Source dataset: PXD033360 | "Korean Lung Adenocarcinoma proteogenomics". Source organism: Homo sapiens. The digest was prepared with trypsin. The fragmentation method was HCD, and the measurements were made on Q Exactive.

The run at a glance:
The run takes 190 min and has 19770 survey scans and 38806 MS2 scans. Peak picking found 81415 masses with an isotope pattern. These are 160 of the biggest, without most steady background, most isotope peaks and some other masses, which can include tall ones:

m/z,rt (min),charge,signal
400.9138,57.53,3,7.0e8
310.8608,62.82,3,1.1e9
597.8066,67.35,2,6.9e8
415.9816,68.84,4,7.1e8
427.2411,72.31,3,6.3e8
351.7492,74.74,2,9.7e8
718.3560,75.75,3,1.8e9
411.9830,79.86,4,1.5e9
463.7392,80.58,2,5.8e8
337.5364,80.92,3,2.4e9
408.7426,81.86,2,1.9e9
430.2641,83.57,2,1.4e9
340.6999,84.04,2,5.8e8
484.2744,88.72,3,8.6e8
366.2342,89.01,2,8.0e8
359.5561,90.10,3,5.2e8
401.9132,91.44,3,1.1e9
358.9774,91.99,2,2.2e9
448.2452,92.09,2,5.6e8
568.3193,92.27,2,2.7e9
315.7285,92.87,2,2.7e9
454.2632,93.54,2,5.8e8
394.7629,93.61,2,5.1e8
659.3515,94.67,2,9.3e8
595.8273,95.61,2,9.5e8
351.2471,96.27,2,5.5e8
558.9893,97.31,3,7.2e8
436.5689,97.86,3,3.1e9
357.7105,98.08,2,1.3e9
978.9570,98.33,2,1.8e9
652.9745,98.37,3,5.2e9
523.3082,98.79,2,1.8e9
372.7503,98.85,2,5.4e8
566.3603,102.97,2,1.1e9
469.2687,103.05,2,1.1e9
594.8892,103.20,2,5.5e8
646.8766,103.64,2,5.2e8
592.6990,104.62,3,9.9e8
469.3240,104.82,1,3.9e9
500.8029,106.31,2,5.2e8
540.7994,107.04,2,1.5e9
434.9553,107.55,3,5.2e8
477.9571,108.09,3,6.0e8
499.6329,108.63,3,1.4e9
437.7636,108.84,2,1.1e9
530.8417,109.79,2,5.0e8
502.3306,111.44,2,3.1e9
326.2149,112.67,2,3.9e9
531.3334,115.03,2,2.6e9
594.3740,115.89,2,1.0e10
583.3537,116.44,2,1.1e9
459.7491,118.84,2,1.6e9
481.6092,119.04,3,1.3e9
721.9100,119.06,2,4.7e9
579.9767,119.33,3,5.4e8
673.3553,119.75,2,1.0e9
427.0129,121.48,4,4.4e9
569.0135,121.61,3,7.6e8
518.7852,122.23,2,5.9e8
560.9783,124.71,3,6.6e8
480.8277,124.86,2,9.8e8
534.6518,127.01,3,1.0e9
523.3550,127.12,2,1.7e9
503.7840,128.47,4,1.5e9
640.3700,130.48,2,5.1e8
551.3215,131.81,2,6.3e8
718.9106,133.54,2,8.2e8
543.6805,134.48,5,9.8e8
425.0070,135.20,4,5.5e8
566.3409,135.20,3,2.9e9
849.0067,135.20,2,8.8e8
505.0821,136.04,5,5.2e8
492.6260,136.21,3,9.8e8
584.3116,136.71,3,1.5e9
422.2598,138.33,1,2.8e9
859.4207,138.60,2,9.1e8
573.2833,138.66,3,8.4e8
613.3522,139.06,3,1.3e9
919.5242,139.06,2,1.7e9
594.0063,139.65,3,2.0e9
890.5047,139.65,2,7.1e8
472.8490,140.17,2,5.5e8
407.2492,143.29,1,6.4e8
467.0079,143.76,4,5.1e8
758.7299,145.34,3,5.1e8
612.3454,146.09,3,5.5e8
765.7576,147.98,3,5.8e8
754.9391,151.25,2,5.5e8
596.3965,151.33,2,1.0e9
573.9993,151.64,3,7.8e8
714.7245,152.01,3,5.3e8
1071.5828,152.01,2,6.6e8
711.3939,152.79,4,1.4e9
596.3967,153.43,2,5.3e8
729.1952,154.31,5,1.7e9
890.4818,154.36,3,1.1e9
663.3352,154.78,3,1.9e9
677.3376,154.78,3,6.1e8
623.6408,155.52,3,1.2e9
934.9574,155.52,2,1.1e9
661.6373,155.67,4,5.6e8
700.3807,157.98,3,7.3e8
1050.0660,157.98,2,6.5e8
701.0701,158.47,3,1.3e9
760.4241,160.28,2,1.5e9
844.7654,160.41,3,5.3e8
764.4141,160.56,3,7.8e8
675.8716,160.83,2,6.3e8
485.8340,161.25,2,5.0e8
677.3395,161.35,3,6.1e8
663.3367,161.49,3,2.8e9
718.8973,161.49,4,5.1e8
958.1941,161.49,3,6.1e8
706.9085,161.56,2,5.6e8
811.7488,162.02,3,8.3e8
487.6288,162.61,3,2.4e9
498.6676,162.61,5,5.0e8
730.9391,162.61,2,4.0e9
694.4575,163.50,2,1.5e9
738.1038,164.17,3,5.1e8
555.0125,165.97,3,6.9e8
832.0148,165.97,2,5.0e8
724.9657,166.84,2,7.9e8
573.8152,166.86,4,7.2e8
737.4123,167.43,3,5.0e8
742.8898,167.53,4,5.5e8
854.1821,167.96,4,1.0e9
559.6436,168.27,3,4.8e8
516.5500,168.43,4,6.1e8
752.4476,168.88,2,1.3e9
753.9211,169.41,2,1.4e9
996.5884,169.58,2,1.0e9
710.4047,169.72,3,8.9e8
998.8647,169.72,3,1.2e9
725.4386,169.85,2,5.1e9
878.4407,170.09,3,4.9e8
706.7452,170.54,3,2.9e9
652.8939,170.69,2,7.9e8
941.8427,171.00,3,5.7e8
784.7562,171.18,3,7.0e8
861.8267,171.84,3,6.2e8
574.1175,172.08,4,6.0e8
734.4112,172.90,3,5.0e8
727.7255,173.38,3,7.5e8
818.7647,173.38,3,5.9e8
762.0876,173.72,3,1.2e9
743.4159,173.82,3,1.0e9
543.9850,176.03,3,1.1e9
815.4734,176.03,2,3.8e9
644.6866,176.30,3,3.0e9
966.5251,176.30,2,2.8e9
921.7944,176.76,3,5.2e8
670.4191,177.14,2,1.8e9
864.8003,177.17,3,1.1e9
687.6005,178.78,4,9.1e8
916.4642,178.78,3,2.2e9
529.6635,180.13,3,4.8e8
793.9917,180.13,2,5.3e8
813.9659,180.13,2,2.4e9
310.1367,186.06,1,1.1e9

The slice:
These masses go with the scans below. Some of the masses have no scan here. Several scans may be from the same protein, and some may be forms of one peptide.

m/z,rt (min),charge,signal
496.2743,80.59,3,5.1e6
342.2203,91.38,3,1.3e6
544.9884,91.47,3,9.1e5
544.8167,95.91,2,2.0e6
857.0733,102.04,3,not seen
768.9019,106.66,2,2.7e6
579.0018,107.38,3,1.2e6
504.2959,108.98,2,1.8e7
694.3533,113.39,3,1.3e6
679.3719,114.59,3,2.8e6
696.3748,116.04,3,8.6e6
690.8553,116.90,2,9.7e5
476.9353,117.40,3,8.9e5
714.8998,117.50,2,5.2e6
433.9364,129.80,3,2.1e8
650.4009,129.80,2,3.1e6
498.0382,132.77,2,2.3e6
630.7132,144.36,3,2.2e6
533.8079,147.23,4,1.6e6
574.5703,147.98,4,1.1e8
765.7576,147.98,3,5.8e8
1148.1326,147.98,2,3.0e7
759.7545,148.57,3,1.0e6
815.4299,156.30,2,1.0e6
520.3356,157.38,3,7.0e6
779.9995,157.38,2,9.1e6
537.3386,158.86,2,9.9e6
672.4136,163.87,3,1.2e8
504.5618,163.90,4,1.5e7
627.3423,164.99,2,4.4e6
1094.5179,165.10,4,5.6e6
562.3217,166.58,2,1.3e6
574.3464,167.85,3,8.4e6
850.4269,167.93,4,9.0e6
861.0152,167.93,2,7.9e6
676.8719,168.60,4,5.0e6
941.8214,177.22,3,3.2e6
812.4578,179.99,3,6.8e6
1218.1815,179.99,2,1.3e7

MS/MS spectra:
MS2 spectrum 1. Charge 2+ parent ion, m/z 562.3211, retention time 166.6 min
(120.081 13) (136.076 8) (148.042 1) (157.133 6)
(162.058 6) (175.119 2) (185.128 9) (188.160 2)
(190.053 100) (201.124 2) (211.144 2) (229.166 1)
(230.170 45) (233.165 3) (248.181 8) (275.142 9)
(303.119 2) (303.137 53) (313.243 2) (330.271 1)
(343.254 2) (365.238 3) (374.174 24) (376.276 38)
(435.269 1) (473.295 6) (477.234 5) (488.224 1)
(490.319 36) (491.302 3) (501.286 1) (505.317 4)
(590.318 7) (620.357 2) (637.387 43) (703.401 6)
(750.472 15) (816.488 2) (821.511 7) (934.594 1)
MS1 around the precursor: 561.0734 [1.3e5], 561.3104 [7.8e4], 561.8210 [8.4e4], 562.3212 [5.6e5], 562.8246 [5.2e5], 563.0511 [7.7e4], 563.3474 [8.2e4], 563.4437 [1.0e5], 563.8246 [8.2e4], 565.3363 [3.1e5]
Marked peaks: b1 = 190.05; b2 = 303.14; intact tag = 230.17; y3 = 637.39; y1 = 376.28; y2 = 490.32; b3 = 374.17; y4 = 750.47; immonium F = 120.08; int. IA = 185.13; a2 = 275.14; y5 = 821.51; a1 = 162.06; int. IA-CO = 157.13; y2-NH3 = 473.30; y3-NH3 = 620.36; y6 = 934.59
Ranked matches:
  [+42.0106]-M[+15.9949]IALFNK[+229.1629] - 0.99
Protein: ADP-ribosylation factor-like protein 8A (ARL8A, Q96BM9)

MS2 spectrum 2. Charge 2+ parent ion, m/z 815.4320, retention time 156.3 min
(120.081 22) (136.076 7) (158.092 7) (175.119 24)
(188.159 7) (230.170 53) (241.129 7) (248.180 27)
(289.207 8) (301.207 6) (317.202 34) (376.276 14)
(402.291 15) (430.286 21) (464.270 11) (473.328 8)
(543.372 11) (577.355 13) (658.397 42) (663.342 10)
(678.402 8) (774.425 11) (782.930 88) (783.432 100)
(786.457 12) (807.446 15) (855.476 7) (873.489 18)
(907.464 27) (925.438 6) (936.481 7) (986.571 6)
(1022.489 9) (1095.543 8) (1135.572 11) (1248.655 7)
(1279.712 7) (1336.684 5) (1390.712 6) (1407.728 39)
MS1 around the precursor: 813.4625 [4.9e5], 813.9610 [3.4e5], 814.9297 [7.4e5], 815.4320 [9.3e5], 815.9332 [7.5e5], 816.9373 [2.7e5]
Marked peaks: parent-CH4SO²⁺ isotope = 783.43; parent-CH4SO²⁺ = 782.93; intact tag = 230.17; b4 = 658.40; b1 = 317.20; y8-CH4SO = 907.46; y1 = 175.12; immonium F = 120.08; b2 = 430.29; b6 = 873.49; a2 = 402.29; b5 = 786.46; y10-CH4SO = 1135.57; b3 = 543.37; y9-CH4SO = 1022.49; a1 = 289.21; y11-CH4SO = 1248.66; b6-H2O = 855.48; y1-NH3 = 158.09; b7 = 986.57
Ranked matches:
  [+229.1629]-SILDQSISSFM[+15.9949]R as its M+1 isotope - 0.99
Protein: Sulfotransferase 1C2 (SULT1C2, O00338)

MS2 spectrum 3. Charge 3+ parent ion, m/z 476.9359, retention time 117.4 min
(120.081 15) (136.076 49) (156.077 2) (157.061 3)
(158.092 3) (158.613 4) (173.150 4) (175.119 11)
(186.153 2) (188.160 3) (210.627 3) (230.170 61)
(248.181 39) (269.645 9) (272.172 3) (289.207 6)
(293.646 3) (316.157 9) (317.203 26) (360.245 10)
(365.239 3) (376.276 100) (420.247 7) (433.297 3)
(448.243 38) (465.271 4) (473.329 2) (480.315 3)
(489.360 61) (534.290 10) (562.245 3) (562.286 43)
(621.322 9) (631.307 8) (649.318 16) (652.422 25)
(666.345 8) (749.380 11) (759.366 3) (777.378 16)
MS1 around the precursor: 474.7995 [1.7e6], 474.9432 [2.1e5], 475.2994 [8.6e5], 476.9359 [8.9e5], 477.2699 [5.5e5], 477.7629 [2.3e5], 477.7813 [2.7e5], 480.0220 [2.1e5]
Marked peaks: y1 = 376.28; y2 = 489.36; intact tag = 230.17; immonium Y = 136.08; b3 = 562.29; b2 = 448.24; b1 = 317.20; y3 = 652.42; b5 = 777.38; b4 = 649.32; a5 = 749.38; a3 = 534.29; a4 = 621.32; b4-H2O = 631.31; a2 = 420.25; a1 = 289.21; b5-H2O = 759.37
Ranked matches:
  [+229.1629]-SMNSQYLK[+229.1629] - 0.99
Protein: Lysosomal protective protein (CTSA, P10619)

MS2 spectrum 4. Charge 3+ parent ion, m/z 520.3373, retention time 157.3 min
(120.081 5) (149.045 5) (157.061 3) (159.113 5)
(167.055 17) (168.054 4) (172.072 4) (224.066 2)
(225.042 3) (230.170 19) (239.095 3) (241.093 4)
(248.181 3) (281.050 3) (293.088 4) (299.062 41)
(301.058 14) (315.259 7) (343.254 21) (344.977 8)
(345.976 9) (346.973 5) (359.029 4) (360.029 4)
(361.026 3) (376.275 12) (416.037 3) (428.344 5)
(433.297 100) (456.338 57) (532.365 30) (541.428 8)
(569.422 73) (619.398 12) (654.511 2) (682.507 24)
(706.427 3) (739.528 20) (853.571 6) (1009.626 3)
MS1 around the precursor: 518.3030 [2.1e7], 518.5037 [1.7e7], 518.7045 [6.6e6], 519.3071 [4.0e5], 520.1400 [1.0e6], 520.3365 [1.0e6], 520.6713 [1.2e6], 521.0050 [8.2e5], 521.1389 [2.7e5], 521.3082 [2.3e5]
Marked peaks: y2 = 433.30; b3 = 569.42; b2 = 456.34; y3 = 532.37; b4 = 682.51; b1 = 343.25; b5 = 739.53; intact tag = 230.17; y1 = 376.28; y4 = 619.40; a3 = 541.43; a1 = 315.26; b6 = 853.57; a2 = 428.34; int. GN = 172.07; y5 = 706.43; b8-H2O = 1009.63; a4 = 654.51
Ranked matches:
  [+229.1629]-LLIIGNSSVGK[+229.1629] - 0.40
  [+229.1629]-LLLIGNSSVGK[+229.1629] - 0.40
  [+229.1629]-ILIIGNSSVGK[+229.1629] - 0.20
Leucine and isoleucine cannot be told apart here.
Protein: Ras-related protein Rab-3B (RAB3B, P20337) (or a close relative)

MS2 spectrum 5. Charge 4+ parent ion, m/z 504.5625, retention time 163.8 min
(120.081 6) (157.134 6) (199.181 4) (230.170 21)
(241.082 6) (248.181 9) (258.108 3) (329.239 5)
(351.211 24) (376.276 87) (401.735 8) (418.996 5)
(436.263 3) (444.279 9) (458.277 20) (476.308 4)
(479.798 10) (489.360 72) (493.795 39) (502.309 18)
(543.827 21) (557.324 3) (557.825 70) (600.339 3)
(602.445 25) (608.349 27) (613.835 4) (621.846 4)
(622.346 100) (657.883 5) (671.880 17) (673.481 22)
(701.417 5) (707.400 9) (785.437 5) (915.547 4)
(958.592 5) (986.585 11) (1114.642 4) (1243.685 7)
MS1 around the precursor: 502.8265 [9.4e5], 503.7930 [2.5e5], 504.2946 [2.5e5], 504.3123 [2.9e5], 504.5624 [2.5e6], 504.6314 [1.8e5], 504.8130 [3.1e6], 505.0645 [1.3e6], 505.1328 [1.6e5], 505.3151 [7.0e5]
Marked peaks: b9²⁺ = 622.35; y1 = 376.28; y2 = 489.36; b8²⁺ = 557.83; b7²⁺ = 493.80; y3 = 602.45; b4²⁺ = 351.21; y4 = 673.48; intact tag = 230.17; b6²⁺ = 458.28; b10²⁺ = 671.88; b7 = 986.59; b11²⁺ = 707.40; b5²⁺ = 401.74; b9 = 1243.69; b5-NH3 = 785.44; b4 = 701.42; a7 = 958.59; b8 = 1114.64; b6 = 915.55; b9-NH3²⁺ = 613.84; int. QE = 258.11
Ranked matches:
  [+229.1629]-SRLDTLAQEVALLK[+229.1629] - 0.99
Protein: Tetranectin (CLEC3B, P05452)

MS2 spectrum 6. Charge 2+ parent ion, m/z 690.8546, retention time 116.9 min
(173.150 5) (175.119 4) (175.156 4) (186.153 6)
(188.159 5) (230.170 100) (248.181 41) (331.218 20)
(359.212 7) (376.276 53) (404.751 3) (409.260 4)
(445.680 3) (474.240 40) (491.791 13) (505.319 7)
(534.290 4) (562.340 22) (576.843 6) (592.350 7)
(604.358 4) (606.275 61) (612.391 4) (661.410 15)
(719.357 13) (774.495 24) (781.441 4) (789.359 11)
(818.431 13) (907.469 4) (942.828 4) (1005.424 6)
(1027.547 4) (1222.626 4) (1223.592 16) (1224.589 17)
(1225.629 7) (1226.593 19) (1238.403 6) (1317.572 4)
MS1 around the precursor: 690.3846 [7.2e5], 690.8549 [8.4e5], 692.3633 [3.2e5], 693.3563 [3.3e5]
Marked peaks: intact tag = 230.17; y1 = 376.28; b2 = 474.24; a1 = 331.22; b4 = 789.36; b1 = 359.21; y3 = 592.35; y2 = 505.32; y5 = 907.47
Ranked matches:
  [+229.1629]-EDWESEK[+229.1629] - 0.98
Protein: Pericentrin (PCNT, O95613)

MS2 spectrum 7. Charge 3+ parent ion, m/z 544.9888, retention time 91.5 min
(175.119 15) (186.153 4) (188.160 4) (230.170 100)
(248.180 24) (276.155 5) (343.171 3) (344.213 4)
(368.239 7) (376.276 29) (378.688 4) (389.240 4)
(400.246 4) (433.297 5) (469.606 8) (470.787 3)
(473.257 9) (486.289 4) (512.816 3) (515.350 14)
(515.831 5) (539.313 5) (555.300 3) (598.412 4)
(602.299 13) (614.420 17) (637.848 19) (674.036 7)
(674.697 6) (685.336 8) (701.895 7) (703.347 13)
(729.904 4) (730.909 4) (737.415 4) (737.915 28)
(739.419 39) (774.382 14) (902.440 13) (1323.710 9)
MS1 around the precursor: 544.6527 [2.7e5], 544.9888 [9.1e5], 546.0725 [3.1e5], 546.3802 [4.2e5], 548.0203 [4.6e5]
Marked peaks: intact tag = 230.17; y1 = 376.28; y3-NH3 = 614.42; b5 = 774.38; y2-NH3 = 515.35; b3 = 602.30; b6 = 902.44; b4 = 703.35; b2 = 473.26; b4-H2O = 685.34; y7²⁺ = 515.83; b1 = 344.21
Ranked matches:
  [+229.1629]-NEETAQVVRK[+229.1629] as its M+1 isotope - 0.99
Protein: Pericentrin (PCNT, O95613)

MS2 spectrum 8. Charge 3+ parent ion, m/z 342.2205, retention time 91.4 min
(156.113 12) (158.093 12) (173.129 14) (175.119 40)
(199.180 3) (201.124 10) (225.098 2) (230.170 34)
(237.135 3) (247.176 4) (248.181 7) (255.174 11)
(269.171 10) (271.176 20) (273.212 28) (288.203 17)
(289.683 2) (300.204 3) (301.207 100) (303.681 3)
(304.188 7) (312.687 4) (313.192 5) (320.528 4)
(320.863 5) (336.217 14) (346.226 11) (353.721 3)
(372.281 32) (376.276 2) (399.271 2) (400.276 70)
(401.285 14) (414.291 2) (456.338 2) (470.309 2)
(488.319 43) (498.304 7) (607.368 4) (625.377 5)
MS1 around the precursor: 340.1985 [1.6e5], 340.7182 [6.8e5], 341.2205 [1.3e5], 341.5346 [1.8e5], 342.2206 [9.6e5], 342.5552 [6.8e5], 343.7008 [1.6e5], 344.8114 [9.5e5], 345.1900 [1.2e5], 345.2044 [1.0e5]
Marked peaks: b1 = 301.21; b2 = 400.28; y4 = 488.32; y1 = 175.12; intact tag = 230.17; a2 = 372.28; a1 = 273.21; y2-NH3 = 271.18; y2 = 288.20; int. SI-CO = 173.13; y3 = 401.29; parent-H2O³⁺ = 336.22; y1-NH3 = 158.09; int. SI = 201.12; b3²⁺ = 269.17; y5-H2O²⁺ = 304.19; y5²⁺ = 313.19; y5 = 625.38; b4²⁺ = 312.69; y5-H2O = 607.37; y6-H2O²⁺ = 353.72; int. VH = 237.14; b4-H2O²⁺ = 303.68; y4-H2O = 470.31; int. HS = 225.10
Ranked matches:
  [+229.1629]-AVHSILR - 0.99
Protein: Rho guanine nucleotide exchange factor TIAM1 (TIAM1, Q13009)

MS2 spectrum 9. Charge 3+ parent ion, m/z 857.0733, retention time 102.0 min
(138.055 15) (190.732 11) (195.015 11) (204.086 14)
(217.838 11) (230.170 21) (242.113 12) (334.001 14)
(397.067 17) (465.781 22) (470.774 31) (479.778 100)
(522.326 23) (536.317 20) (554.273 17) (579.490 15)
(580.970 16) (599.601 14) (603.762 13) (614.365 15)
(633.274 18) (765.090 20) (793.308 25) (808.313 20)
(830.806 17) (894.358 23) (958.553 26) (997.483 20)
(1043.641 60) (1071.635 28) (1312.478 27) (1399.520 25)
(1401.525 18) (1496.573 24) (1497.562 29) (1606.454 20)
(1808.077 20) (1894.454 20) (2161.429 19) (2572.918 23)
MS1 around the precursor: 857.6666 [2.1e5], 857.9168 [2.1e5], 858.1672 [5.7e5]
Marked peaks: b7²⁺ = 479.78; a8 = 1043.64; b7-H2O²⁺ = 470.77; b8 = 1071.64; y13 = 1312.48; b7 = 958.55; y14 = 1399.52; y7 = 793.31; y15 = 1496.57; y8 = 894.36; intact tag = 230.17; b8²⁺ = 536.32; y6 = 633.27; int. PSG = 242.11
Ranked matches:
  [+229.1629]-DRVVATSLPSGGGC[+57.0215]STC[+57.0215]GGC[+57.0215]SPR as its M+2 isotope - 0.90
Protein: Sialoadhesin (SIGLEC1, Q9BZZ2)

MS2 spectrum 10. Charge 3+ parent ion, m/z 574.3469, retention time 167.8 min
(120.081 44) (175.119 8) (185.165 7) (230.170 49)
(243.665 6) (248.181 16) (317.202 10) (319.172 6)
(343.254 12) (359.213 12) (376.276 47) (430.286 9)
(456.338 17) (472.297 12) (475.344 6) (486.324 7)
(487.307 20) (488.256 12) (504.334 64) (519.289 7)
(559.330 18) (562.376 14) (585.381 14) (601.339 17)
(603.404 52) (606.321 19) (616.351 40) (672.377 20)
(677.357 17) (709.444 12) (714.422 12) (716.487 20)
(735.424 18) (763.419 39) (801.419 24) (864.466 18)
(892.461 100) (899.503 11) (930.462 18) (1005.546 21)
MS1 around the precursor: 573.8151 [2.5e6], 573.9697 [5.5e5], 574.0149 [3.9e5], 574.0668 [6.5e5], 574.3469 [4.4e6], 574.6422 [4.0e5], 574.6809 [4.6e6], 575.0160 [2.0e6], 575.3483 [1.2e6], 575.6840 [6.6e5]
Marked peaks: b6 = 892.46; y2 = 504.33; y3 = 603.40; intact tag = 230.17; y1 = 376.28; immonium F = 120.08; b4 = 616.35; b5 = 763.42; b7 = 1005.55; y4 = 716.49; y2-NH3 = 487.31; a5 = 735.42; a6 = 864.47; b3 = 559.33; b1 = 317.20; b2 = 430.29; y2-H2O = 486.32
Ranked matches:
  [+229.1629]-SIEGFEILVQK[+229.1629] - 0.99
Protein: Myotubularin (MTM1, Q13496)

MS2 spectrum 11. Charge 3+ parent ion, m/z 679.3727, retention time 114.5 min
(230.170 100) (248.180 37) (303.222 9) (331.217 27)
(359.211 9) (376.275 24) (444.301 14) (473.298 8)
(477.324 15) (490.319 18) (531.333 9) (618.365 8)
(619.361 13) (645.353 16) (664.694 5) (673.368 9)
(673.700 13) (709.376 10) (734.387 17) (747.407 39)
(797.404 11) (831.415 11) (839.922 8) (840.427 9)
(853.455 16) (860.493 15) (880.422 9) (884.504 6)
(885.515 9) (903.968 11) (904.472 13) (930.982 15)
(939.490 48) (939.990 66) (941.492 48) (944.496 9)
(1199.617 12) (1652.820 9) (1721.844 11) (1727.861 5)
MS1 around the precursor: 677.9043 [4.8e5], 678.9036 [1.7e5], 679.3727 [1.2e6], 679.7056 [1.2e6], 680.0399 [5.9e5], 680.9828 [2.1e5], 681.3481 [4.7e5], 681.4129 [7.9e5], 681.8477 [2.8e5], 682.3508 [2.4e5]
Marked peaks: intact tag = 230.17; b5 = 747.41; b1 = 331.22; y1 = 376.28; y2 = 490.32; y4 = 734.39; y9²⁺ = 645.35; y13²⁺ = 853.46; b6 = 860.49; b2 = 444.30; parent-NH3³⁺ = 673.70; y3 = 619.36; b11²⁺ = 709.38; b3 = 531.33; y6-NH3 = 944.50; parent-H2O³⁺ = 673.37; a1 = 303.22; b4 = 618.37
Ranked matches:
  [+229.1629]-TLSSELSQARDENK[+229.1629] - 0.99
Protein: Ezrin (EZR, P15311)

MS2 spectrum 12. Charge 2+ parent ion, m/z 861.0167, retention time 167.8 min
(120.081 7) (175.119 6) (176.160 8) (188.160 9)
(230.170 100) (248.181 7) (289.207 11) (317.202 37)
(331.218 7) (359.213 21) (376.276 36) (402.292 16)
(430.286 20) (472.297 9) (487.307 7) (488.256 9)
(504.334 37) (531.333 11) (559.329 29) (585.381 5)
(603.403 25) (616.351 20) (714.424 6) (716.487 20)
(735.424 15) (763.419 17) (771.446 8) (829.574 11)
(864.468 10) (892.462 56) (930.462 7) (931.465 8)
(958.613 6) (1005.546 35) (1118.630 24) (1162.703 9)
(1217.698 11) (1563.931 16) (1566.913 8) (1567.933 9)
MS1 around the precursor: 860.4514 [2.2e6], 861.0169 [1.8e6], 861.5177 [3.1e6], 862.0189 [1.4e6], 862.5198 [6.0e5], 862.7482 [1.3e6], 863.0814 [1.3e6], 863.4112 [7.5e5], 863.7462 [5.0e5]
The same neutral mass as scan 10, at another charge and at about the same time. The peaks in common include scan 10's b4, b5, b6, b7, y1, y2, y3 and y4.
Marked peaks: intact tag = 230.17; b6 = 892.46; b1 = 317.20; y2 = 504.33; y1 = 376.28; b7 = 1005.55; b3 = 559.33; y3 = 603.40; b8 = 1118.63; b4 = 616.35; y4 = 716.49; b2 = 430.29; b5 = 763.42; a2 = 402.29; a5 = 735.42; a1 = 289.21; a3 = 531.33; y5 = 829.57; b9 = 1217.70; a6 = 864.47; y8 = 1162.70; y2-NH3 = 487.31; immonium F = 120.08; y6 = 958.61
Ranked matches:
  [+229.1629]-SIEGFEILVQK[+229.1629] - 0.99
Protein: Myotubularin (MTM1, Q13496)

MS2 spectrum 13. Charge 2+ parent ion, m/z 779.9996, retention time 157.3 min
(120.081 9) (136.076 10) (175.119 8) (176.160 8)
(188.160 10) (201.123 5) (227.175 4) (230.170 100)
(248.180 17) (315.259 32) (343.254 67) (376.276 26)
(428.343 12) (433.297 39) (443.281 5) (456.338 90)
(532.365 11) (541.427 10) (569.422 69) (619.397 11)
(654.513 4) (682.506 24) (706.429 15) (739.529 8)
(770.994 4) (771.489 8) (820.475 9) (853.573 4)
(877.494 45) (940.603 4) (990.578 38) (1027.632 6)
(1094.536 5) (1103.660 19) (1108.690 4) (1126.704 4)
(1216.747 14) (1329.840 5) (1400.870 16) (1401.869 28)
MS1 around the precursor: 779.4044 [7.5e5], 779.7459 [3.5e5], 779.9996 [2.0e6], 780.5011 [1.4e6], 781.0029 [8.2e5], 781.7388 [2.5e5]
Marked peaks: intact tag = 230.17; b2 = 456.34; b3 = 569.42; b1 = 343.25; y7 = 877.49; y2 = 433.30; y8 = 990.58; a1 = 315.26; y1 = 376.28; b4 = 682.51; y9 = 1103.66; y5 = 706.43; y10 = 1216.75; a2 = 428.34; y3 = 532.37; y4 = 619.40; a3 = 541.43; y6 = 820.48; b5 = 739.53; parent-NH3²⁺ = 771.49; b8 = 1027.63; parent-H2O²⁺ = 770.99; b6 = 853.57; b7 = 940.60; b9-H2O = 1108.69; a4 = 654.51; int. LI = 227.18; b9 = 1126.70
Ranked matches:
  [+229.1629]-LLIIGNSSVGK[+229.1629] - 0.40
  [+229.1629]-LLLIGNSSVGK[+229.1629] - 0.40
  [+229.1629]-ILIIGNSSVGK[+229.1629] - 0.20
Leucine and isoleucine cannot be told apart here.
Protein: Ras-related protein Rab-3B (RAB3B, P20337) (or a close relative)

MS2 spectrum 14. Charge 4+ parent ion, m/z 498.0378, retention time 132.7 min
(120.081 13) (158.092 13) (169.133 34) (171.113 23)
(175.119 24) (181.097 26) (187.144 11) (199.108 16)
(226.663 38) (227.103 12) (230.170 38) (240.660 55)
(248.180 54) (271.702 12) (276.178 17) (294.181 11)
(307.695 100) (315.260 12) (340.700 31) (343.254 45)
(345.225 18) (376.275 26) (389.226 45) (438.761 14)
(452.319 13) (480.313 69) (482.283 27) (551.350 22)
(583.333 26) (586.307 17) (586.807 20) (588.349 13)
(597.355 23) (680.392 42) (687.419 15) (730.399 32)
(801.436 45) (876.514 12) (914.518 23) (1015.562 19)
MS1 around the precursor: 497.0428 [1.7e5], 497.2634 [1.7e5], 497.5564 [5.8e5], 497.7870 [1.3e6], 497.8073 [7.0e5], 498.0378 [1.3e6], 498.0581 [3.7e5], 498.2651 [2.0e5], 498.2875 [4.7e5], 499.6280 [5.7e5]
Marked peaks: b2 = 480.31; b2²⁺ = 240.66; b5²⁺ = 389.23; b1 = 343.25; y7 = 801.44; b4 = 680.39; intact tag = 230.17; y6 = 730.40; b4²⁺ = 340.70; y4 = 482.28; int. PT-H2O = 181.10; y5 = 583.33; y1 = 175.12; y8 = 914.52; int. VA = 171.11; b3 = 551.35; y9 = 1015.56; y3 = 345.23; b3²⁺ = 276.18; int. PT = 199.11; b6²⁺ = 438.76; a2 = 452.32; immonium F = 120.08; y1-NH3 = 158.09; b6 = 876.51; int. EP = 227.10; a1 = 315.26; int. PVP = 294.18
Ranked matches:
  [+229.1629]-LHAEPVPTLAFTHVAR as its M+1 isotope - 0.99
Protein: Sialoadhesin (SIGLEC1, Q9BZZ2)

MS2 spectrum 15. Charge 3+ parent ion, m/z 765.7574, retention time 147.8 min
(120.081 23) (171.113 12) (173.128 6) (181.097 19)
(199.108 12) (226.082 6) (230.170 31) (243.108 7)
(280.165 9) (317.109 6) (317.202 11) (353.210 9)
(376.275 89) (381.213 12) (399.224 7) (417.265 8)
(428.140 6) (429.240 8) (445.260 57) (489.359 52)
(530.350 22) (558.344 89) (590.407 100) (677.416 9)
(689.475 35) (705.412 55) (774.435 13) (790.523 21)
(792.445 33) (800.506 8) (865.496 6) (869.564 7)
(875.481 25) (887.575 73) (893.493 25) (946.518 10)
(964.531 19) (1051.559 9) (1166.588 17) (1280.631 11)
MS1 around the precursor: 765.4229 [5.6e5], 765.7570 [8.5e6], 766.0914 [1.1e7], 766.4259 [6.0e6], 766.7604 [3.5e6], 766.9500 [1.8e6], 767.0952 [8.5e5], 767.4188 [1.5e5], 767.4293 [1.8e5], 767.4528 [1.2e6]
Marked peaks: y3 = 590.41; y1 = 376.28; b3 = 558.34; y6 = 887.58; b2 = 445.26; b4 = 705.41; y2 = 489.36; y4 = 689.48; b5 = 792.45; intact tag = 230.17; b6-H2O = 875.48; b6 = 893.49; immonium F = 120.08; a3 = 530.35; y5 = 790.52; int. PT-H2O = 181.10; b7 = 964.53; b9 = 1166.59; b5-H2O = 774.44; int. PT-CO = 171.11; int. PT = 199.11; b1 = 317.20; b10 = 1280.63; b7-H2O = 946.52; b8 = 1051.56; a4 = 677.42; a2 = 417.27; int. NQ = 243.11; y6-H2O = 869.56; int. PTVT = 399.22; int. SDN = 317.11; a6 = 865.50
Ranked matches:
  [+229.1629]-SQIFSTASDNQPTVTIK[+229.1629] - 0.99
Protein: Endoplasmic reticulum chaperone BiP (HSPA5, P11021)

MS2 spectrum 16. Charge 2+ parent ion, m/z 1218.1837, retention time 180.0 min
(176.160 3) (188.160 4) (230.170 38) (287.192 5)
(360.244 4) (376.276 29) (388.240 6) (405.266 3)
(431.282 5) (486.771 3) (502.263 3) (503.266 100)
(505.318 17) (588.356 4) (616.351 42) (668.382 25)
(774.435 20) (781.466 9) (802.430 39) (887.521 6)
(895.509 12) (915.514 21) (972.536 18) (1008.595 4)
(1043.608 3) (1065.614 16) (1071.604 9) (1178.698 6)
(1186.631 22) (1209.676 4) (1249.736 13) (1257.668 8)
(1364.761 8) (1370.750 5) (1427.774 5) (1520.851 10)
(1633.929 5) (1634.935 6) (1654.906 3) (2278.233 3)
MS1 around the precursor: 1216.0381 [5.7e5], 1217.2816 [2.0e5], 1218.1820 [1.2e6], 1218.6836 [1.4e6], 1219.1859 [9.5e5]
Marked peaks: b3 = 503.27; b4 = 616.35; b5 = 802.43; intact tag = 230.17; y1 = 376.28; y3 = 668.38; b9 = 1186.63; b6 = 915.51; a5 = 774.44; b7 = 972.54; y2 = 505.32; y7 = 1065.61; y9 = 1249.74; y5 = 895.51; y12 = 1520.85; y4 = 781.47; b8 = 1071.60; b10 = 1257.67; y10 = 1364.76; y8 = 1178.70; a6 = 887.52; b2 = 388.24; y13 isotope = 1634.94; b11 = 1370.75; b1 = 287.19; b12 = 1427.77; y13 = 1633.93; a4 = 588.36; y6 = 1008.60; parent-NH3²⁺ = 1209.68; a2 = 360.24; b14 = 1654.91; a8 = 1043.61
Ranked matches:
  [+229.1629]-GTDLWLGVDALGLNIYEK[+229.1629] - 0.99
Protein: Ezrin (EZR, P15311)

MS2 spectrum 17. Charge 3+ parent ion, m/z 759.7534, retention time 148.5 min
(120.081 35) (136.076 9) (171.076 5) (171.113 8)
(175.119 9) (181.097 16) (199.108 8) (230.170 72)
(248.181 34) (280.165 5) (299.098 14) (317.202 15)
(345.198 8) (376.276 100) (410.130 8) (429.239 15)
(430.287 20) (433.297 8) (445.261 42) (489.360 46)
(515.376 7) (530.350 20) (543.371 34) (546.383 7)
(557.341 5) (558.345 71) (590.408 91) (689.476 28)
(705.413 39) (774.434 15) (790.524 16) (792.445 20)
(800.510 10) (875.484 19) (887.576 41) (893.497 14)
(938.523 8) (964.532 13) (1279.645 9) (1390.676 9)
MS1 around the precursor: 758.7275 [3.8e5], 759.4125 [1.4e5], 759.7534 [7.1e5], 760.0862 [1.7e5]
Marked peaks: no assignments
Ranked matches: no confident match

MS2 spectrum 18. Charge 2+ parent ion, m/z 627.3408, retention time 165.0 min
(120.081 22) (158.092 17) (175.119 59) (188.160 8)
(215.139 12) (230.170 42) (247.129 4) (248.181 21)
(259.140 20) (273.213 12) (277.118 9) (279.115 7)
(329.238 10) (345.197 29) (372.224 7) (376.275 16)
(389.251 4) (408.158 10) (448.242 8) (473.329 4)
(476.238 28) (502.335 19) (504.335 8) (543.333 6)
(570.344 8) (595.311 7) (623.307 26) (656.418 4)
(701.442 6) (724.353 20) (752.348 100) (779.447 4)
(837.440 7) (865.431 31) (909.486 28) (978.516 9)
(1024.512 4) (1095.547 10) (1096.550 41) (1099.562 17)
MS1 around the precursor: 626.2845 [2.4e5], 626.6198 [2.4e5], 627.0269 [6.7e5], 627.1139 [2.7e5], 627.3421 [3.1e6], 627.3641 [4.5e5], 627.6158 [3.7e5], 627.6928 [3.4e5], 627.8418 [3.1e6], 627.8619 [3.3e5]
Marked peaks: b4 = 752.35; y1 = 175.12; intact tag = 230.17; b5 = 865.43; b1 = 345.20; b2 = 476.24; y7 = 909.49; b3 = 623.31; immonium F = 120.08; y2-NH3 = 259.14; a4 = 724.35; y4 = 502.34; y1-NH3 = 158.09; int. LT = 215.14; int. MFE = 408.16; b6 = 978.52; int. FE = 277.12; a2 = 448.24; a3 = 595.31; y3-NH3 = 372.22; a5 = 837.44; int. MF = 279.12; y3 = 389.25
Ranked matches:
  [+229.1629]-DMFEILTR - 0.99
Protein: Myotubularin (MTM1, Q13496)

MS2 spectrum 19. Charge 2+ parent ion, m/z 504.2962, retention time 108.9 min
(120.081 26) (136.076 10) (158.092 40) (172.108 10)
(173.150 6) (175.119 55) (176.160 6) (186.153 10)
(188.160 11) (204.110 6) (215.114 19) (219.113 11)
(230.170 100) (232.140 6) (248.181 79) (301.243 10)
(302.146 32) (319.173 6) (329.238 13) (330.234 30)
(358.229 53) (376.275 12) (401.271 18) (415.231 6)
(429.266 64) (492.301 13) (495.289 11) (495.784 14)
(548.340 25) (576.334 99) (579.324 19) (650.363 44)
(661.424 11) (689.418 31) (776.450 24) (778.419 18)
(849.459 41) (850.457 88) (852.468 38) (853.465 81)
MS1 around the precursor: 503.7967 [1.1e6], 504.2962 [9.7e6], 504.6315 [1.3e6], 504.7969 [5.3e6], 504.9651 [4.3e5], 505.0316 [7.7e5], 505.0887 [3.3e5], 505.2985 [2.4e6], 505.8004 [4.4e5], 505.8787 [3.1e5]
Marked peaks: intact tag = 230.17; b3 = 576.33; b2 = 429.27; y1 = 175.12; b1 = 358.23; y6 = 650.36; y1-NH3 = 158.09; y3-NH3 = 302.15; b4 = 689.42; a1 = 330.23; immonium F = 120.08; a3 = 548.34; b5 = 776.45; y5 = 579.32; y2-NH3 = 215.11; a2 = 401.27; parent-NH3²⁺ = 495.78; int. AF = 219.11; parent-H2O²⁺ = 495.29; a4 = 661.42; y2 = 232.14; y4-NH3 = 415.23; y3 = 319.17
Ranked matches:
  [+229.1629]-QAFLSGR - 0.99
Protein: Aldehyde dehydrogenase family 3 member A2 (ALDH3A2, P51648)

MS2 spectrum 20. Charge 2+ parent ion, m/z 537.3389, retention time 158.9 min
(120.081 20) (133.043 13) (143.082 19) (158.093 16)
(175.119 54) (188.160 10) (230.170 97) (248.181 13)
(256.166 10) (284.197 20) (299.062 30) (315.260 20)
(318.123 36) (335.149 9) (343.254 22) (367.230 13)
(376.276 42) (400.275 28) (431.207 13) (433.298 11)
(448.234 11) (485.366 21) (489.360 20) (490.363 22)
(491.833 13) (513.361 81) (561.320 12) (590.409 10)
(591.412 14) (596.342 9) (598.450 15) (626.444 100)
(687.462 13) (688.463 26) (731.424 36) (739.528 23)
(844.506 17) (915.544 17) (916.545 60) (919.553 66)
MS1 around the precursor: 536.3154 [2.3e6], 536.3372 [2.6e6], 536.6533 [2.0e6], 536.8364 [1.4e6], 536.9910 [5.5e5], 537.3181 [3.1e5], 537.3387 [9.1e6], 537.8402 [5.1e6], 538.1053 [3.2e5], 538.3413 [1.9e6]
Marked peaks: b4 = 626.44; intact tag = 230.17; b3 = 513.36; y1 = 175.12; y2-NH3 = 318.12; y6 = 731.42; b2 = 400.28; b5 = 739.53; b1 = 343.25; a3 = 485.37; a1 = 315.26; int. GLL = 284.20; y1-NH3 = 158.09; a4 = 598.45; immonium C(cam) = 133.04; y3-NH3 = 431.21; y4 = 561.32; y3 = 448.23; y2 = 335.15
Ranked matches:
  [+229.1629]-LGLLLC[+57.0215]R - 0.99
Protein: Sialoadhesin (SIGLEC1, Q9BZZ2)

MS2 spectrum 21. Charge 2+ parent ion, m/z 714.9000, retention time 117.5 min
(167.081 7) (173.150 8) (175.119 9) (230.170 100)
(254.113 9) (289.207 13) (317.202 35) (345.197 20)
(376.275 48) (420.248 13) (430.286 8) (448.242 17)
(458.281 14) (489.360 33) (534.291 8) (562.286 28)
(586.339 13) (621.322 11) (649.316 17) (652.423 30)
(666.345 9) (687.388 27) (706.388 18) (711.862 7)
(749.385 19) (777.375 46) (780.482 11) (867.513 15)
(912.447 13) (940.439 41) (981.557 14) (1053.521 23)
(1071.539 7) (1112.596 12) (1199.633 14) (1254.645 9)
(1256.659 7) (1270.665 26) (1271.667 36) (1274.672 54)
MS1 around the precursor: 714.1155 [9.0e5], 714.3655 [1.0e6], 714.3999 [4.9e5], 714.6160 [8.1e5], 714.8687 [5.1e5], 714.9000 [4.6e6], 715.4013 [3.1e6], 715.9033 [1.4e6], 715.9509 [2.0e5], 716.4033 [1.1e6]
Same neutral mass as scan 3, in a different charge state and at about the same time. Recurring here: that scan's b1, b2, b3, b4, b5, y1, y2 and y3.
Marked peaks: intact tag = 230.17; y1 = 376.28; b5 = 777.38; b6 = 940.44; b1 = 317.20; y2 = 489.36; y3 = 652.42; b3 = 562.29; b7 = 1053.52; a5 = 749.39; parent-NH3²⁺ = 706.39; b2 = 448.24; b4 = 649.32; y5 = 867.51; y6 = 981.56; a2 = 420.25; a1 = 289.21; a6 = 912.45; y7 = 1112.60; a4 = 621.32; y4 = 780.48; a3 = 534.29
Ranked matches:
  [+229.1629]-SMNSQYLK[+229.1629] - 0.99
Protein: Lysosomal protective protein (CTSA, P10619)

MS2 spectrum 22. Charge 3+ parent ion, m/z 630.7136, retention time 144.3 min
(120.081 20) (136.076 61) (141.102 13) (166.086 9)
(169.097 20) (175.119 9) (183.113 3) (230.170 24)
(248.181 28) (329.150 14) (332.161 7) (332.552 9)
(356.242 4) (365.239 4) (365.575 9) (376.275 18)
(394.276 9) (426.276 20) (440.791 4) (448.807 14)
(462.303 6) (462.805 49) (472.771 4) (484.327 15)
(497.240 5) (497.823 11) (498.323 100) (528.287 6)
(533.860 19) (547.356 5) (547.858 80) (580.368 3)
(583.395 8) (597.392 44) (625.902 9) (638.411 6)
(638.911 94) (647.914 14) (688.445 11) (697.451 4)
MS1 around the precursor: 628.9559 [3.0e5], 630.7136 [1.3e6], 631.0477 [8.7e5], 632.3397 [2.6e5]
Marked peaks: b5²⁺ = 498.32; b8-H2O²⁺ = 638.91; b6²⁺ = 547.86; immonium Y = 136.08; b4²⁺ = 462.81; b7²⁺ = 597.39; intact tag = 230.17; int. PA = 169.10; immonium F = 120.08; y2 = 329.15; b8²⁺ = 647.91; int. PA-CO = 141.10; b9-H2O²⁺ = 688.45; y1 = 166.09; b3²⁺ = 394.28; int. PAY = 332.16; y4 = 497.24; b9²⁺ = 697.45
Ranked matches:
  [+229.1629]-K[+229.1629]VTHAVVTVPAYF - 0.99
Protein: Endoplasmic reticulum chaperone BiP (HSPA5, P11021)

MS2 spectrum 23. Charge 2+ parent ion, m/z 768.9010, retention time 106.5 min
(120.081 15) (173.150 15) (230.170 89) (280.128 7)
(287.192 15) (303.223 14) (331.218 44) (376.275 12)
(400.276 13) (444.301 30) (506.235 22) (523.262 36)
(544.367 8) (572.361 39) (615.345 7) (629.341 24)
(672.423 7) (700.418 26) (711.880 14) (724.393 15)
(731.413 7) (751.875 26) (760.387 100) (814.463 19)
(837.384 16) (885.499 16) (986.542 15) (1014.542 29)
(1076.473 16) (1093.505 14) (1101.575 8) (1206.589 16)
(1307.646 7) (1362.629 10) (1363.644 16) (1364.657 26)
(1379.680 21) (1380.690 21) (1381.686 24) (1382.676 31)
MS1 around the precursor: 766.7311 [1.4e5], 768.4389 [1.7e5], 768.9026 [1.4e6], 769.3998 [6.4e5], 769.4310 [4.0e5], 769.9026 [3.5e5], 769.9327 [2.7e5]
Marked peaks: parent-NH3²⁺ = 760.39; intact tag = 230.17; b1 = 331.22; b3 = 572.36; y4 = 523.26; b2 = 444.30; b7 = 1014.54; b4 = 700.42; b9²⁺ = 629.34; y4-NH3 = 506.24; b5 = 814.46; y7 = 837.38; y9-NH3 = 1076.47; b6 = 885.50; y10 = 1206.59; immonium F = 120.08; a7 = 986.54; y9 = 1093.51; a1 = 303.22; a3 = 544.37; b8 = 1101.58; y2 = 280.13; a4 = 672.42
Ranked matches:
  [+229.1629]-TLQQNAESRFN - 0.99
Protein: BAG family molecular chaperone regulator 2 (BAG2, O95816)

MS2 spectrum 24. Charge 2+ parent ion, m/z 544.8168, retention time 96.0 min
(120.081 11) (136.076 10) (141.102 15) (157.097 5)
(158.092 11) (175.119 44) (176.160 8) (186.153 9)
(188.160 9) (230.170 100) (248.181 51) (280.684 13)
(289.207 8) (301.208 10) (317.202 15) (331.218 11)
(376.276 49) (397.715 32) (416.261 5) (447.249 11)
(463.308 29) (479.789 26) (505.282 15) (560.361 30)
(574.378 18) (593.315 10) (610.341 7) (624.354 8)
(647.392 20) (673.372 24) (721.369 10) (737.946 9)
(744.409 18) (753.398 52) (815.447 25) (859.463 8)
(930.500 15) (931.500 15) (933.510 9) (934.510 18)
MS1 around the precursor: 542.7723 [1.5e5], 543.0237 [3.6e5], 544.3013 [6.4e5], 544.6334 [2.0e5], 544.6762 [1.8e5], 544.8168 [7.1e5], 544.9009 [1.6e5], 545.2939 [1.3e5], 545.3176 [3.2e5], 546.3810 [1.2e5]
Marked peaks: intact tag = 230.17; y1 = 175.12; b7 = 815.45; b5 = 673.37; b6 = 744.41; b1 = 317.20; y1-NH3 = 158.09; a1 = 289.21; y4 = 416.26
Ranked matches:
  [+229.1629]-SLGGEAAVR - 0.98
Protein: Intraflagellar transport protein 172 homolog (IFT172, Q9UG01)

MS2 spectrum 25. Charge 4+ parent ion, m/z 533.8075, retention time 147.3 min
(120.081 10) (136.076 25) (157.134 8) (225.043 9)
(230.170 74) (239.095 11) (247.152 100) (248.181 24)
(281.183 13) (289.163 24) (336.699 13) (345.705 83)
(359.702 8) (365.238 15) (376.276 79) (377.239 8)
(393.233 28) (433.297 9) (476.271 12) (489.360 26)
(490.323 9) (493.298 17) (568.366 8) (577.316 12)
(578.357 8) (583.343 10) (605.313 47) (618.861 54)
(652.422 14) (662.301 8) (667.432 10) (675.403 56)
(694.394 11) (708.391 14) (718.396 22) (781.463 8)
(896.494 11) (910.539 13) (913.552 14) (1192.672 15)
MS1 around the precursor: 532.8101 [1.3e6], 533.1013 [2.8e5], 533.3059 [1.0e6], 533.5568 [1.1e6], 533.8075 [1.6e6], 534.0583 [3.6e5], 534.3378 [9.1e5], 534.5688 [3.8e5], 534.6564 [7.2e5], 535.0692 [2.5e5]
Marked peaks: y1 = 376.28; intact tag = 230.17; y9²⁺ = 675.40; y8²⁺ = 618.86; b3-CH4SO = 605.31; b1 = 393.23; y2 = 489.36; immonium Y = 136.08; b4-CH4SO = 718.40; a1 = 365.24; y3 = 652.42; b2-CH4SO = 476.27; y5 = 896.49; y7²⁺ = 583.34; y4 = 781.46
Ranked matches:
  [+229.1629]-YM[+15.9949]ELLALRDEYIK[+229.1629] as its M+1 isotope - 0.90
Protein: Myotubularin (MTM1, Q13496)

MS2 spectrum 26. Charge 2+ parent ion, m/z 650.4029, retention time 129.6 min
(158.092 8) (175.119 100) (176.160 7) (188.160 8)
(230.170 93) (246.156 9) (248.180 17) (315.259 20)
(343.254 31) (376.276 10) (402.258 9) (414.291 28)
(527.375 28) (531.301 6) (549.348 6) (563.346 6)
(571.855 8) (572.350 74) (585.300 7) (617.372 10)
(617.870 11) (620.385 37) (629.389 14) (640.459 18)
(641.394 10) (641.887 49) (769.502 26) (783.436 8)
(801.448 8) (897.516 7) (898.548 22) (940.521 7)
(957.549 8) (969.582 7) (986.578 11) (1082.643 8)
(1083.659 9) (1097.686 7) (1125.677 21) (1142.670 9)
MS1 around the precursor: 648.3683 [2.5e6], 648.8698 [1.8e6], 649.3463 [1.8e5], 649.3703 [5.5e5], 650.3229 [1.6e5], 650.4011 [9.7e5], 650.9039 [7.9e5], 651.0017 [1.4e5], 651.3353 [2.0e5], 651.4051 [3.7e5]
Marked peaks: y1 = 175.12; intact tag = 230.17; parent-NH3²⁺ = 641.89; b1 = 343.25; b3 = 527.38; b2 = 414.29; b5 = 769.50; b6 = 898.55; b8 = 1125.68; a1 = 315.26; b4 = 640.46; parent-H2O²⁺ = 641.39; y3 = 402.26; y8 = 957.55; y1-NH3 = 158.09; b7 = 969.58; a8 = 1097.69; y8-NH3 = 940.52; b8²⁺ = 563.35; y4 = 531.30
Ranked matches:
  [+229.1629]-IALLEEARR - 0.99
Protein: Ezrin (EZR, P15311)

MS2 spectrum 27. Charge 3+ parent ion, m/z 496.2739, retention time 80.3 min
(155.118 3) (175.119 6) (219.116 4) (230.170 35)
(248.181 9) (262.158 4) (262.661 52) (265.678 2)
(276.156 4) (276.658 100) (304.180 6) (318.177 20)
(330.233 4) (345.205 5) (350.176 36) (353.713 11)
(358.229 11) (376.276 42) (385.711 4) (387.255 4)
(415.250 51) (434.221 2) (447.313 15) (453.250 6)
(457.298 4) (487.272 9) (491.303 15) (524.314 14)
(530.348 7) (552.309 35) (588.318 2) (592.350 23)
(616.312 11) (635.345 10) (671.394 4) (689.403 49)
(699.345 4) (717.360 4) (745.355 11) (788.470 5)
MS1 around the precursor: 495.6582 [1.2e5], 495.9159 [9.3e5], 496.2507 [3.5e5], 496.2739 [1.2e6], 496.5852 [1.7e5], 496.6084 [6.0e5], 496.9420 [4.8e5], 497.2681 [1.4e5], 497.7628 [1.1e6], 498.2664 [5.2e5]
Marked peaks: b4²⁺ = 276.66; b3 = 415.25; y4 = 689.40; y1 = 376.28; b5²⁺ = 350.18; b4 = 552.31; intact tag = 230.17; y3 = 592.35; y2 = 491.30; a4 = 524.31; b2 = 358.23; b5-CH4SO = 635.35; y4²⁺ = 345.21; y5 = 788.47; a2 = 330.23; a3 = 387.26; b5 = 699.35; y4-H2O = 671.39
Ranked matches:
  [+229.1629]-GAGHM[+15.9949]VPTDK[+229.1629] - 0.99
Protein: Lysosomal protective protein (CTSA, P10619)

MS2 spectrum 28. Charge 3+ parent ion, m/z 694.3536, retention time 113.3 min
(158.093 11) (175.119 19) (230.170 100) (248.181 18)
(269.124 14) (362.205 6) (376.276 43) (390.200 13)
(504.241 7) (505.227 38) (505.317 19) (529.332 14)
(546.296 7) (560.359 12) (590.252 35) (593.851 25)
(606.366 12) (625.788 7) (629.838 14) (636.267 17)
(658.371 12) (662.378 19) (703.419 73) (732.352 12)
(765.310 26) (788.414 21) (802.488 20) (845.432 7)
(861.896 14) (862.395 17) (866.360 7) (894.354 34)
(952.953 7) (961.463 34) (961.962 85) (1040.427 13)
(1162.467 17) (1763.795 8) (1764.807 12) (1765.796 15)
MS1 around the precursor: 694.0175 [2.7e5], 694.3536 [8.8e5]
Marked peaks: intact tag = 230.17; y4 = 703.42; y1 = 376.28; b2 = 505.23; b7²⁺ = 590.25; b5 = 894.35; b4 = 765.31; y8²⁺ = 593.85; y11²⁺ = 788.41; y5 = 802.49; y2 = 505.32; b3 = 636.27; b7-NH3 = 1162.47; y7²⁺ = 529.33; b1 = 390.20; y3 = 606.37; y9²⁺ = 658.37; a5 = 866.36; a1 = 362.21
Ranked matches:
  [+229.1629]-C[+57.0215]DMEEERVVPTEK[+229.1629] as its M+1 isotope - 0.99
Protein: Ras-related protein Rab-3B (RAB3B, P20337)

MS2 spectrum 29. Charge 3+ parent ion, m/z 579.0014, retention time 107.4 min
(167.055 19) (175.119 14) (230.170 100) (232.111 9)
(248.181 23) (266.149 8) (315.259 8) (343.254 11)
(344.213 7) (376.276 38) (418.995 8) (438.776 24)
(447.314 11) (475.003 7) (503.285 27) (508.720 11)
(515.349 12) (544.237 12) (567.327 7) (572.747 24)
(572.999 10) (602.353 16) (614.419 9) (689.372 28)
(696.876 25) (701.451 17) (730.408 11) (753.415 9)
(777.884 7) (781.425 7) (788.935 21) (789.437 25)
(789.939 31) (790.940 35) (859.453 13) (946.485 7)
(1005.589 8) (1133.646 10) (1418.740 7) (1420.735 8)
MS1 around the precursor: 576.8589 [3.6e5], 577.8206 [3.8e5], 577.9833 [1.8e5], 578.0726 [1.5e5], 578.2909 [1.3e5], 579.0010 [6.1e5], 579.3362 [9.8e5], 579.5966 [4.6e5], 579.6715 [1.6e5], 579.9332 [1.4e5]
Marked peaks: intact tag = 230.17; y1 = 376.28; b2 = 503.29; y10²⁺ = 696.88; y6²⁺ = 438.78; y4-NH3 = 701.45; b3 = 602.35; b5 = 859.45; y2-NH3 = 515.35; b4 = 730.41; b1 = 343.25; parent-H2O³⁺ = 573.00; y8 = 1133.65; y3-NH3 = 614.42; y7 = 1005.59; a1 = 315.26; b6 = 946.49; y8²⁺ = 567.33
Ranked matches:
  [+229.1629]-LC[+57.0215]VQESASVRK[+229.1629] - 0.99
Protein: Inositol 1,4,5-trisphosphate-gated calcium channel ITPR1 (ITPR1, Q14643)

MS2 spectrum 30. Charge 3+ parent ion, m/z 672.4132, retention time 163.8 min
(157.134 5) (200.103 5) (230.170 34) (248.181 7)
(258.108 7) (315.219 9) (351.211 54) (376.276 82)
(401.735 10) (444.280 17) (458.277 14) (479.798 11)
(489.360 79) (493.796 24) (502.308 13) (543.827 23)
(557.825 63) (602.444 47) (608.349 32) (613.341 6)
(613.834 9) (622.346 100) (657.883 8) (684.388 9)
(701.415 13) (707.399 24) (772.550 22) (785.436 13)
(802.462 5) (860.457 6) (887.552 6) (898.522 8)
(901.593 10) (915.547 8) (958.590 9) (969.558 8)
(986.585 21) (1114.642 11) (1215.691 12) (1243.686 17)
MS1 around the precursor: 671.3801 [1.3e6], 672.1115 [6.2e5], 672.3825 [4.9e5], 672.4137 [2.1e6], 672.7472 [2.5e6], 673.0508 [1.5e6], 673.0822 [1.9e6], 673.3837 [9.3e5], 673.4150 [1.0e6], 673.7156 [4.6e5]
Same neutral mass as scan 5, in a different charge state and at about the same time. The peaks in common include scan 5's b8, b8²⁺, b9, b9²⁺, b11²⁺, y1, y2 and y3.
Marked peaks: b9²⁺ = 622.35; y1 = 376.28; y2 = 489.36; b8²⁺ = 557.83; b4²⁺ = 351.21; y3 = 602.44; intact tag = 230.17; b11²⁺ = 707.40; b7²⁺ = 493.80; y5 = 772.55; b7 = 986.59; b9 = 1243.69; b6²⁺ = 458.28; b5-NH3 = 785.44; b4 = 701.42; a9 = 1215.69; b8 = 1114.64; b5²⁺ = 401.74; y6 = 901.59; a7 = 958.59; b4-NH3 = 684.39; b9-NH3²⁺ = 613.83; b6-NH3 = 898.52; b6 = 915.55; b7-NH3 = 969.56; int. QE = 258.11; a6 = 887.55; b9-H2O²⁺ = 613.34; b5 = 802.46; int. AQ = 200.10
Ranked matches:
  [+229.1629]-SRLDTLAQEVALLK[+229.1629] - 0.99
Protein: Tetranectin (CLEC3B, P05452)

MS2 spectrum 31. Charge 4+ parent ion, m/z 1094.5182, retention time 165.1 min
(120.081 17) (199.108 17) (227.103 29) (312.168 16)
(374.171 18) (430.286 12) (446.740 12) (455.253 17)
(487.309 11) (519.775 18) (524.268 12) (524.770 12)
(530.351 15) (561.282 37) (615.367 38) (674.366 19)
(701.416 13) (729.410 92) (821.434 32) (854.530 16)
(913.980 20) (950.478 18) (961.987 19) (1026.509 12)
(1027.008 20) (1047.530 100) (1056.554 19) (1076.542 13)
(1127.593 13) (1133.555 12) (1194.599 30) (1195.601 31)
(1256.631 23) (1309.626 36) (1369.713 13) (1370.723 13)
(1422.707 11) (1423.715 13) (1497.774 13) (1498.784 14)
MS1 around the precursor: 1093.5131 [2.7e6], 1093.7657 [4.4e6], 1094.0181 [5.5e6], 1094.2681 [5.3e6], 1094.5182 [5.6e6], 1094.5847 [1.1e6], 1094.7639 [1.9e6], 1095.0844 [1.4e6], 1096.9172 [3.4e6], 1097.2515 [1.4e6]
Marked peaks: b5 = 729.41; b4 = 615.37; b21²⁺ = 1309.63; b10 = 1256.63; b8 = 1056.55; int. FPE = 374.17; immonium F = 120.08; b11 isotope = 1370.72; b11 = 1369.71; b9 = 1127.59; a5 = 701.42; b2 = 430.29; b3 = 487.31
Ranked matches:
  [+229.1629]-SLGQNPTEAELRDMMSEIDRDGNGTVDFPEFLGMM[+15.9949]AR - 0.40
  [+229.1629]-SLGQNPTEAELRDMMSEIDRDGNGTVDFPEFLGM[+15.9949]MAR - 0.40
  another sequence or form - 0.20
The doubt is over which residue is modified.
Protein: Calmodulin-like protein 3 (CALML3, P27482), if the peptide is right

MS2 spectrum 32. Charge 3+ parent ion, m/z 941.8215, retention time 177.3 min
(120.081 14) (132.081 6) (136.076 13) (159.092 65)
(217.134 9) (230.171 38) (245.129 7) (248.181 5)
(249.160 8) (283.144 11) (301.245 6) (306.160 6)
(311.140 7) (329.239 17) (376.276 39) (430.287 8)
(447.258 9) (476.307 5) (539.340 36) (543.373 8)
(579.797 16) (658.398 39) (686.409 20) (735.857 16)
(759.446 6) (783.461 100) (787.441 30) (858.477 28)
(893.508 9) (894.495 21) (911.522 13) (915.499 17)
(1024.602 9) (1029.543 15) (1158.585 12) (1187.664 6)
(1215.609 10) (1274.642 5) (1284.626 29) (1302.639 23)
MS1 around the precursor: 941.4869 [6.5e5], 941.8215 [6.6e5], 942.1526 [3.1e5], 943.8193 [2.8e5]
Marked peaks: y4 = 783.46; immonium W = 159.09; y1 = 376.28; b4 = 658.40; intact tag = 230.17; y2 = 539.34; b5 = 787.44; b11-H2O = 1284.63; b6 = 858.48; b11 = 1302.64; y5-NH3 = 894.50; y3 = 686.41; b1 = 329.24; b7 = 915.50; b8 = 1029.54; immonium F = 120.08; immonium Y = 136.08; y5 = 911.52; b9 = 1158.59; int. FY-CO = 283.14; b10 = 1215.61; int. PF-CO = 217.13; y6 = 1024.60; b2 = 430.29; b3 = 543.37; int. PF = 245.13; int. FY = 311.14; y7 = 1187.66; a1 = 301.25; a5 = 759.45; a11 = 1274.64
Ranked matches:
  [+229.1629]-VTLDEAGNEGSWFYIQPFYK[+229.1629] as its M+1 isotope - 0.99
Protein: Inositol 1,4,5-trisphosphate-gated calcium channel ITPR1 (ITPR1, Q14643)

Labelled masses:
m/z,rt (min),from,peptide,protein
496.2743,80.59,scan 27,[+229.1629]-GAGHM[+15.9949]VPTDK[+229.1629],CTSA
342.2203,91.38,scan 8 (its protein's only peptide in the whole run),[+229.1629]-AVHSILR,TIAM1 (rests on one peptide)
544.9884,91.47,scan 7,[+229.1629]-NEETAQVVRK[+229.1629] as its M+1 isotope,PCNT
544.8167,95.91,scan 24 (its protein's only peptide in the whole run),[+229.1629]-SLGGEAAVR,IFT172 (rests on one peptide)
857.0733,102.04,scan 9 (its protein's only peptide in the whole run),[+229.1629]-DRVVATSLPSGGGC[+57.0215]STC[+57.0215]GGC[+57.0215]SPR as its M+2 isotope,SIGLEC1 (rests on one peptide)
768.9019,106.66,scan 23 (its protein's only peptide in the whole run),[+229.1629]-TLQQNAESRFN,BAG2 (rests on one peptide)
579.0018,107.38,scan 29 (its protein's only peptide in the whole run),[+229.1629]-LC[+57.0215]VQESASVRK[+229.1629],ITPR1 (rests on one peptide)
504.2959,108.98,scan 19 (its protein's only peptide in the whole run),[+229.1629]-QAFLSGR,ALDH3A2 (rests on one peptide)
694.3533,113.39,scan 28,[+229.1629]-C[+57.0215]DMEEERVVPTEK[+229.1629] as its M+1 isotope,RAB3B
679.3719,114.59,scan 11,[+229.1629]-TLSSELSQARDENK[+229.1629],EZR
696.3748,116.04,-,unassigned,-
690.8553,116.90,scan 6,[+229.1629]-EDWESEK[+229.1629],PCNT
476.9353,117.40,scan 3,[+229.1629]-SMNSQYLK[+229.1629],CTSA
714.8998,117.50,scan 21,[+229.1629]-SMNSQYLK[+229.1629],CTSA
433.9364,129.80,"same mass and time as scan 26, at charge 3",[+229.1629]-IALLEEARR,EZR
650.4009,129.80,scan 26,[+229.1629]-IALLEEARR,EZR
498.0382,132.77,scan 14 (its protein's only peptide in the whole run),[+229.1629]-LHAEPVPTLAFTHVAR as its M+1 isotope,SIGLEC1 (rests on one peptide)
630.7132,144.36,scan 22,[+229.1629]-K[+229.1629]VTHAVVTVPAYF,HSPA5
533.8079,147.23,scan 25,[+229.1629]-YM[+15.9949]ELLALRDEYIK[+229.1629] as its M+1 isotope,MTM1
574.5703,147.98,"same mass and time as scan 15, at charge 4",[+229.1629]-SQIFSTASDNQPTVTIK[+229.1629],HSPA5
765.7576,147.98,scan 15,[+229.1629]-SQIFSTASDNQPTVTIK[+229.1629],HSPA5
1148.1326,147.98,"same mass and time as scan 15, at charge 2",[+229.1629]-SQIFSTASDNQPTVTIK[+229.1629],HSPA5
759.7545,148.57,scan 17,unassigned,-
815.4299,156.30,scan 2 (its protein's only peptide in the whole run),[+229.1629]-SILDQSISSFM[+15.9949]R as its M+1 isotope,SULT1C2 (rests on one peptide)
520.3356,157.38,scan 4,[+229.1629]-LLIIGNSSVGK[+229.1629] (I or L uncertain),RAB3B (or a close relative)
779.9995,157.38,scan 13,[+229.1629]-LLIIGNSSVGK[+229.1629] (I or L uncertain),RAB3B (or a close relative)
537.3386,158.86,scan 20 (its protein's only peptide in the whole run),[+229.1629]-LGLLLC[+57.0215]R,SIGLEC1 (rests on one peptide)
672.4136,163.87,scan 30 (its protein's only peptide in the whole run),[+229.1629]-SRLDTLAQEVALLK[+229.1629],CLEC3B (rests on one peptide)
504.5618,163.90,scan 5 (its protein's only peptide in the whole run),[+229.1629]-SRLDTLAQEVALLK[+229.1629],CLEC3B (rests on one peptide)
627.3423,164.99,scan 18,[+229.1629]-DMFEILTR,MTM1
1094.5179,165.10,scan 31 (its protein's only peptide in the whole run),[+229.1629]-SLGQNPTEAELRDMMSEIDRDGNGTVDFPEFLGMM[+15.9949]AR (only a guess),"CALML3, if the peptide is right (rests on one peptide)"
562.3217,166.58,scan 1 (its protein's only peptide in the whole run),[+42.0106]-M[+15.9949]IALFNK[+229.1629],ARL8A (rests on one peptide)
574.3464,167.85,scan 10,[+229.1629]-SIEGFEILVQK[+229.1629],MTM1
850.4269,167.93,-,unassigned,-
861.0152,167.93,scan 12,[+229.1629]-SIEGFEILVQK[+229.1629],MTM1
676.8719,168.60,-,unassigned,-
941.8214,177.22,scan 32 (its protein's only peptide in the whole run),[+229.1629]-VTLDEAGNEGSWFYIQPFYK[+229.1629] as its M+1 isotope,ITPR1 (rests on one peptide)
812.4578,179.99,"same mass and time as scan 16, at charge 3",[+229.1629]-GTDLWLGVDALGLNIYEK[+229.1629],EZR
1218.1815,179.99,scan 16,[+229.1629]-GTDLWLGVDALGLNIYEK[+229.1629],EZR

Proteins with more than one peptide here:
- Scans 3, 21 and 27: 2 peptides of Lysosomal protective protein (CTSA, P10619). These scans cover residues 376-383 and 454-463 of its 480 residues.
- Scans 4, 13 and 28: 2 peptides of Ras-related protein Rab-3B (RAB3B, P20337). These scans cover residues 25-35 and 137-149 of its 219 residues. 1 of the peptides could also come from a close relative.
- Scans 6 and 7: 2 peptides of Pericentrin (PCNT, O95613). These scans cover residues 348-354 and 1299-1308 of its 3336 residues.
- Scans 9, 14 and 20: 3 peptides of Sialoadhesin (SIGLEC1, Q9BZZ2). These scans cover residues 640-662, 1000-1006 and 1488-1503 of its 1709 residues.
- Scans 10, 12, 18 and 25: 3 peptides of Myotubularin (MTM1, Q13496). These scans cover residues 132-139, 399-409 and 557-569 of its 603 residues.
- Scans 11, 16 and 26: 3 peptides of Ezrin (EZR, P15311). These scans cover residues 213-230, 428-436 and 533-546 of its 586 residues.
- Scans 15 and 22: 2 peptides of Endoplasmic reticulum chaperone BiP (HSPA5, P11021). These scans cover residues 164-176 and 448-464 of its 654 residues.
- Scans 29 and 32: 2 peptides of Inositol 1,4,5-trisphosphate-gated calcium channel ITPR1 (ITPR1, Q14643). These scans cover residues 149-168 and 1196-1206 of its 2758 residues.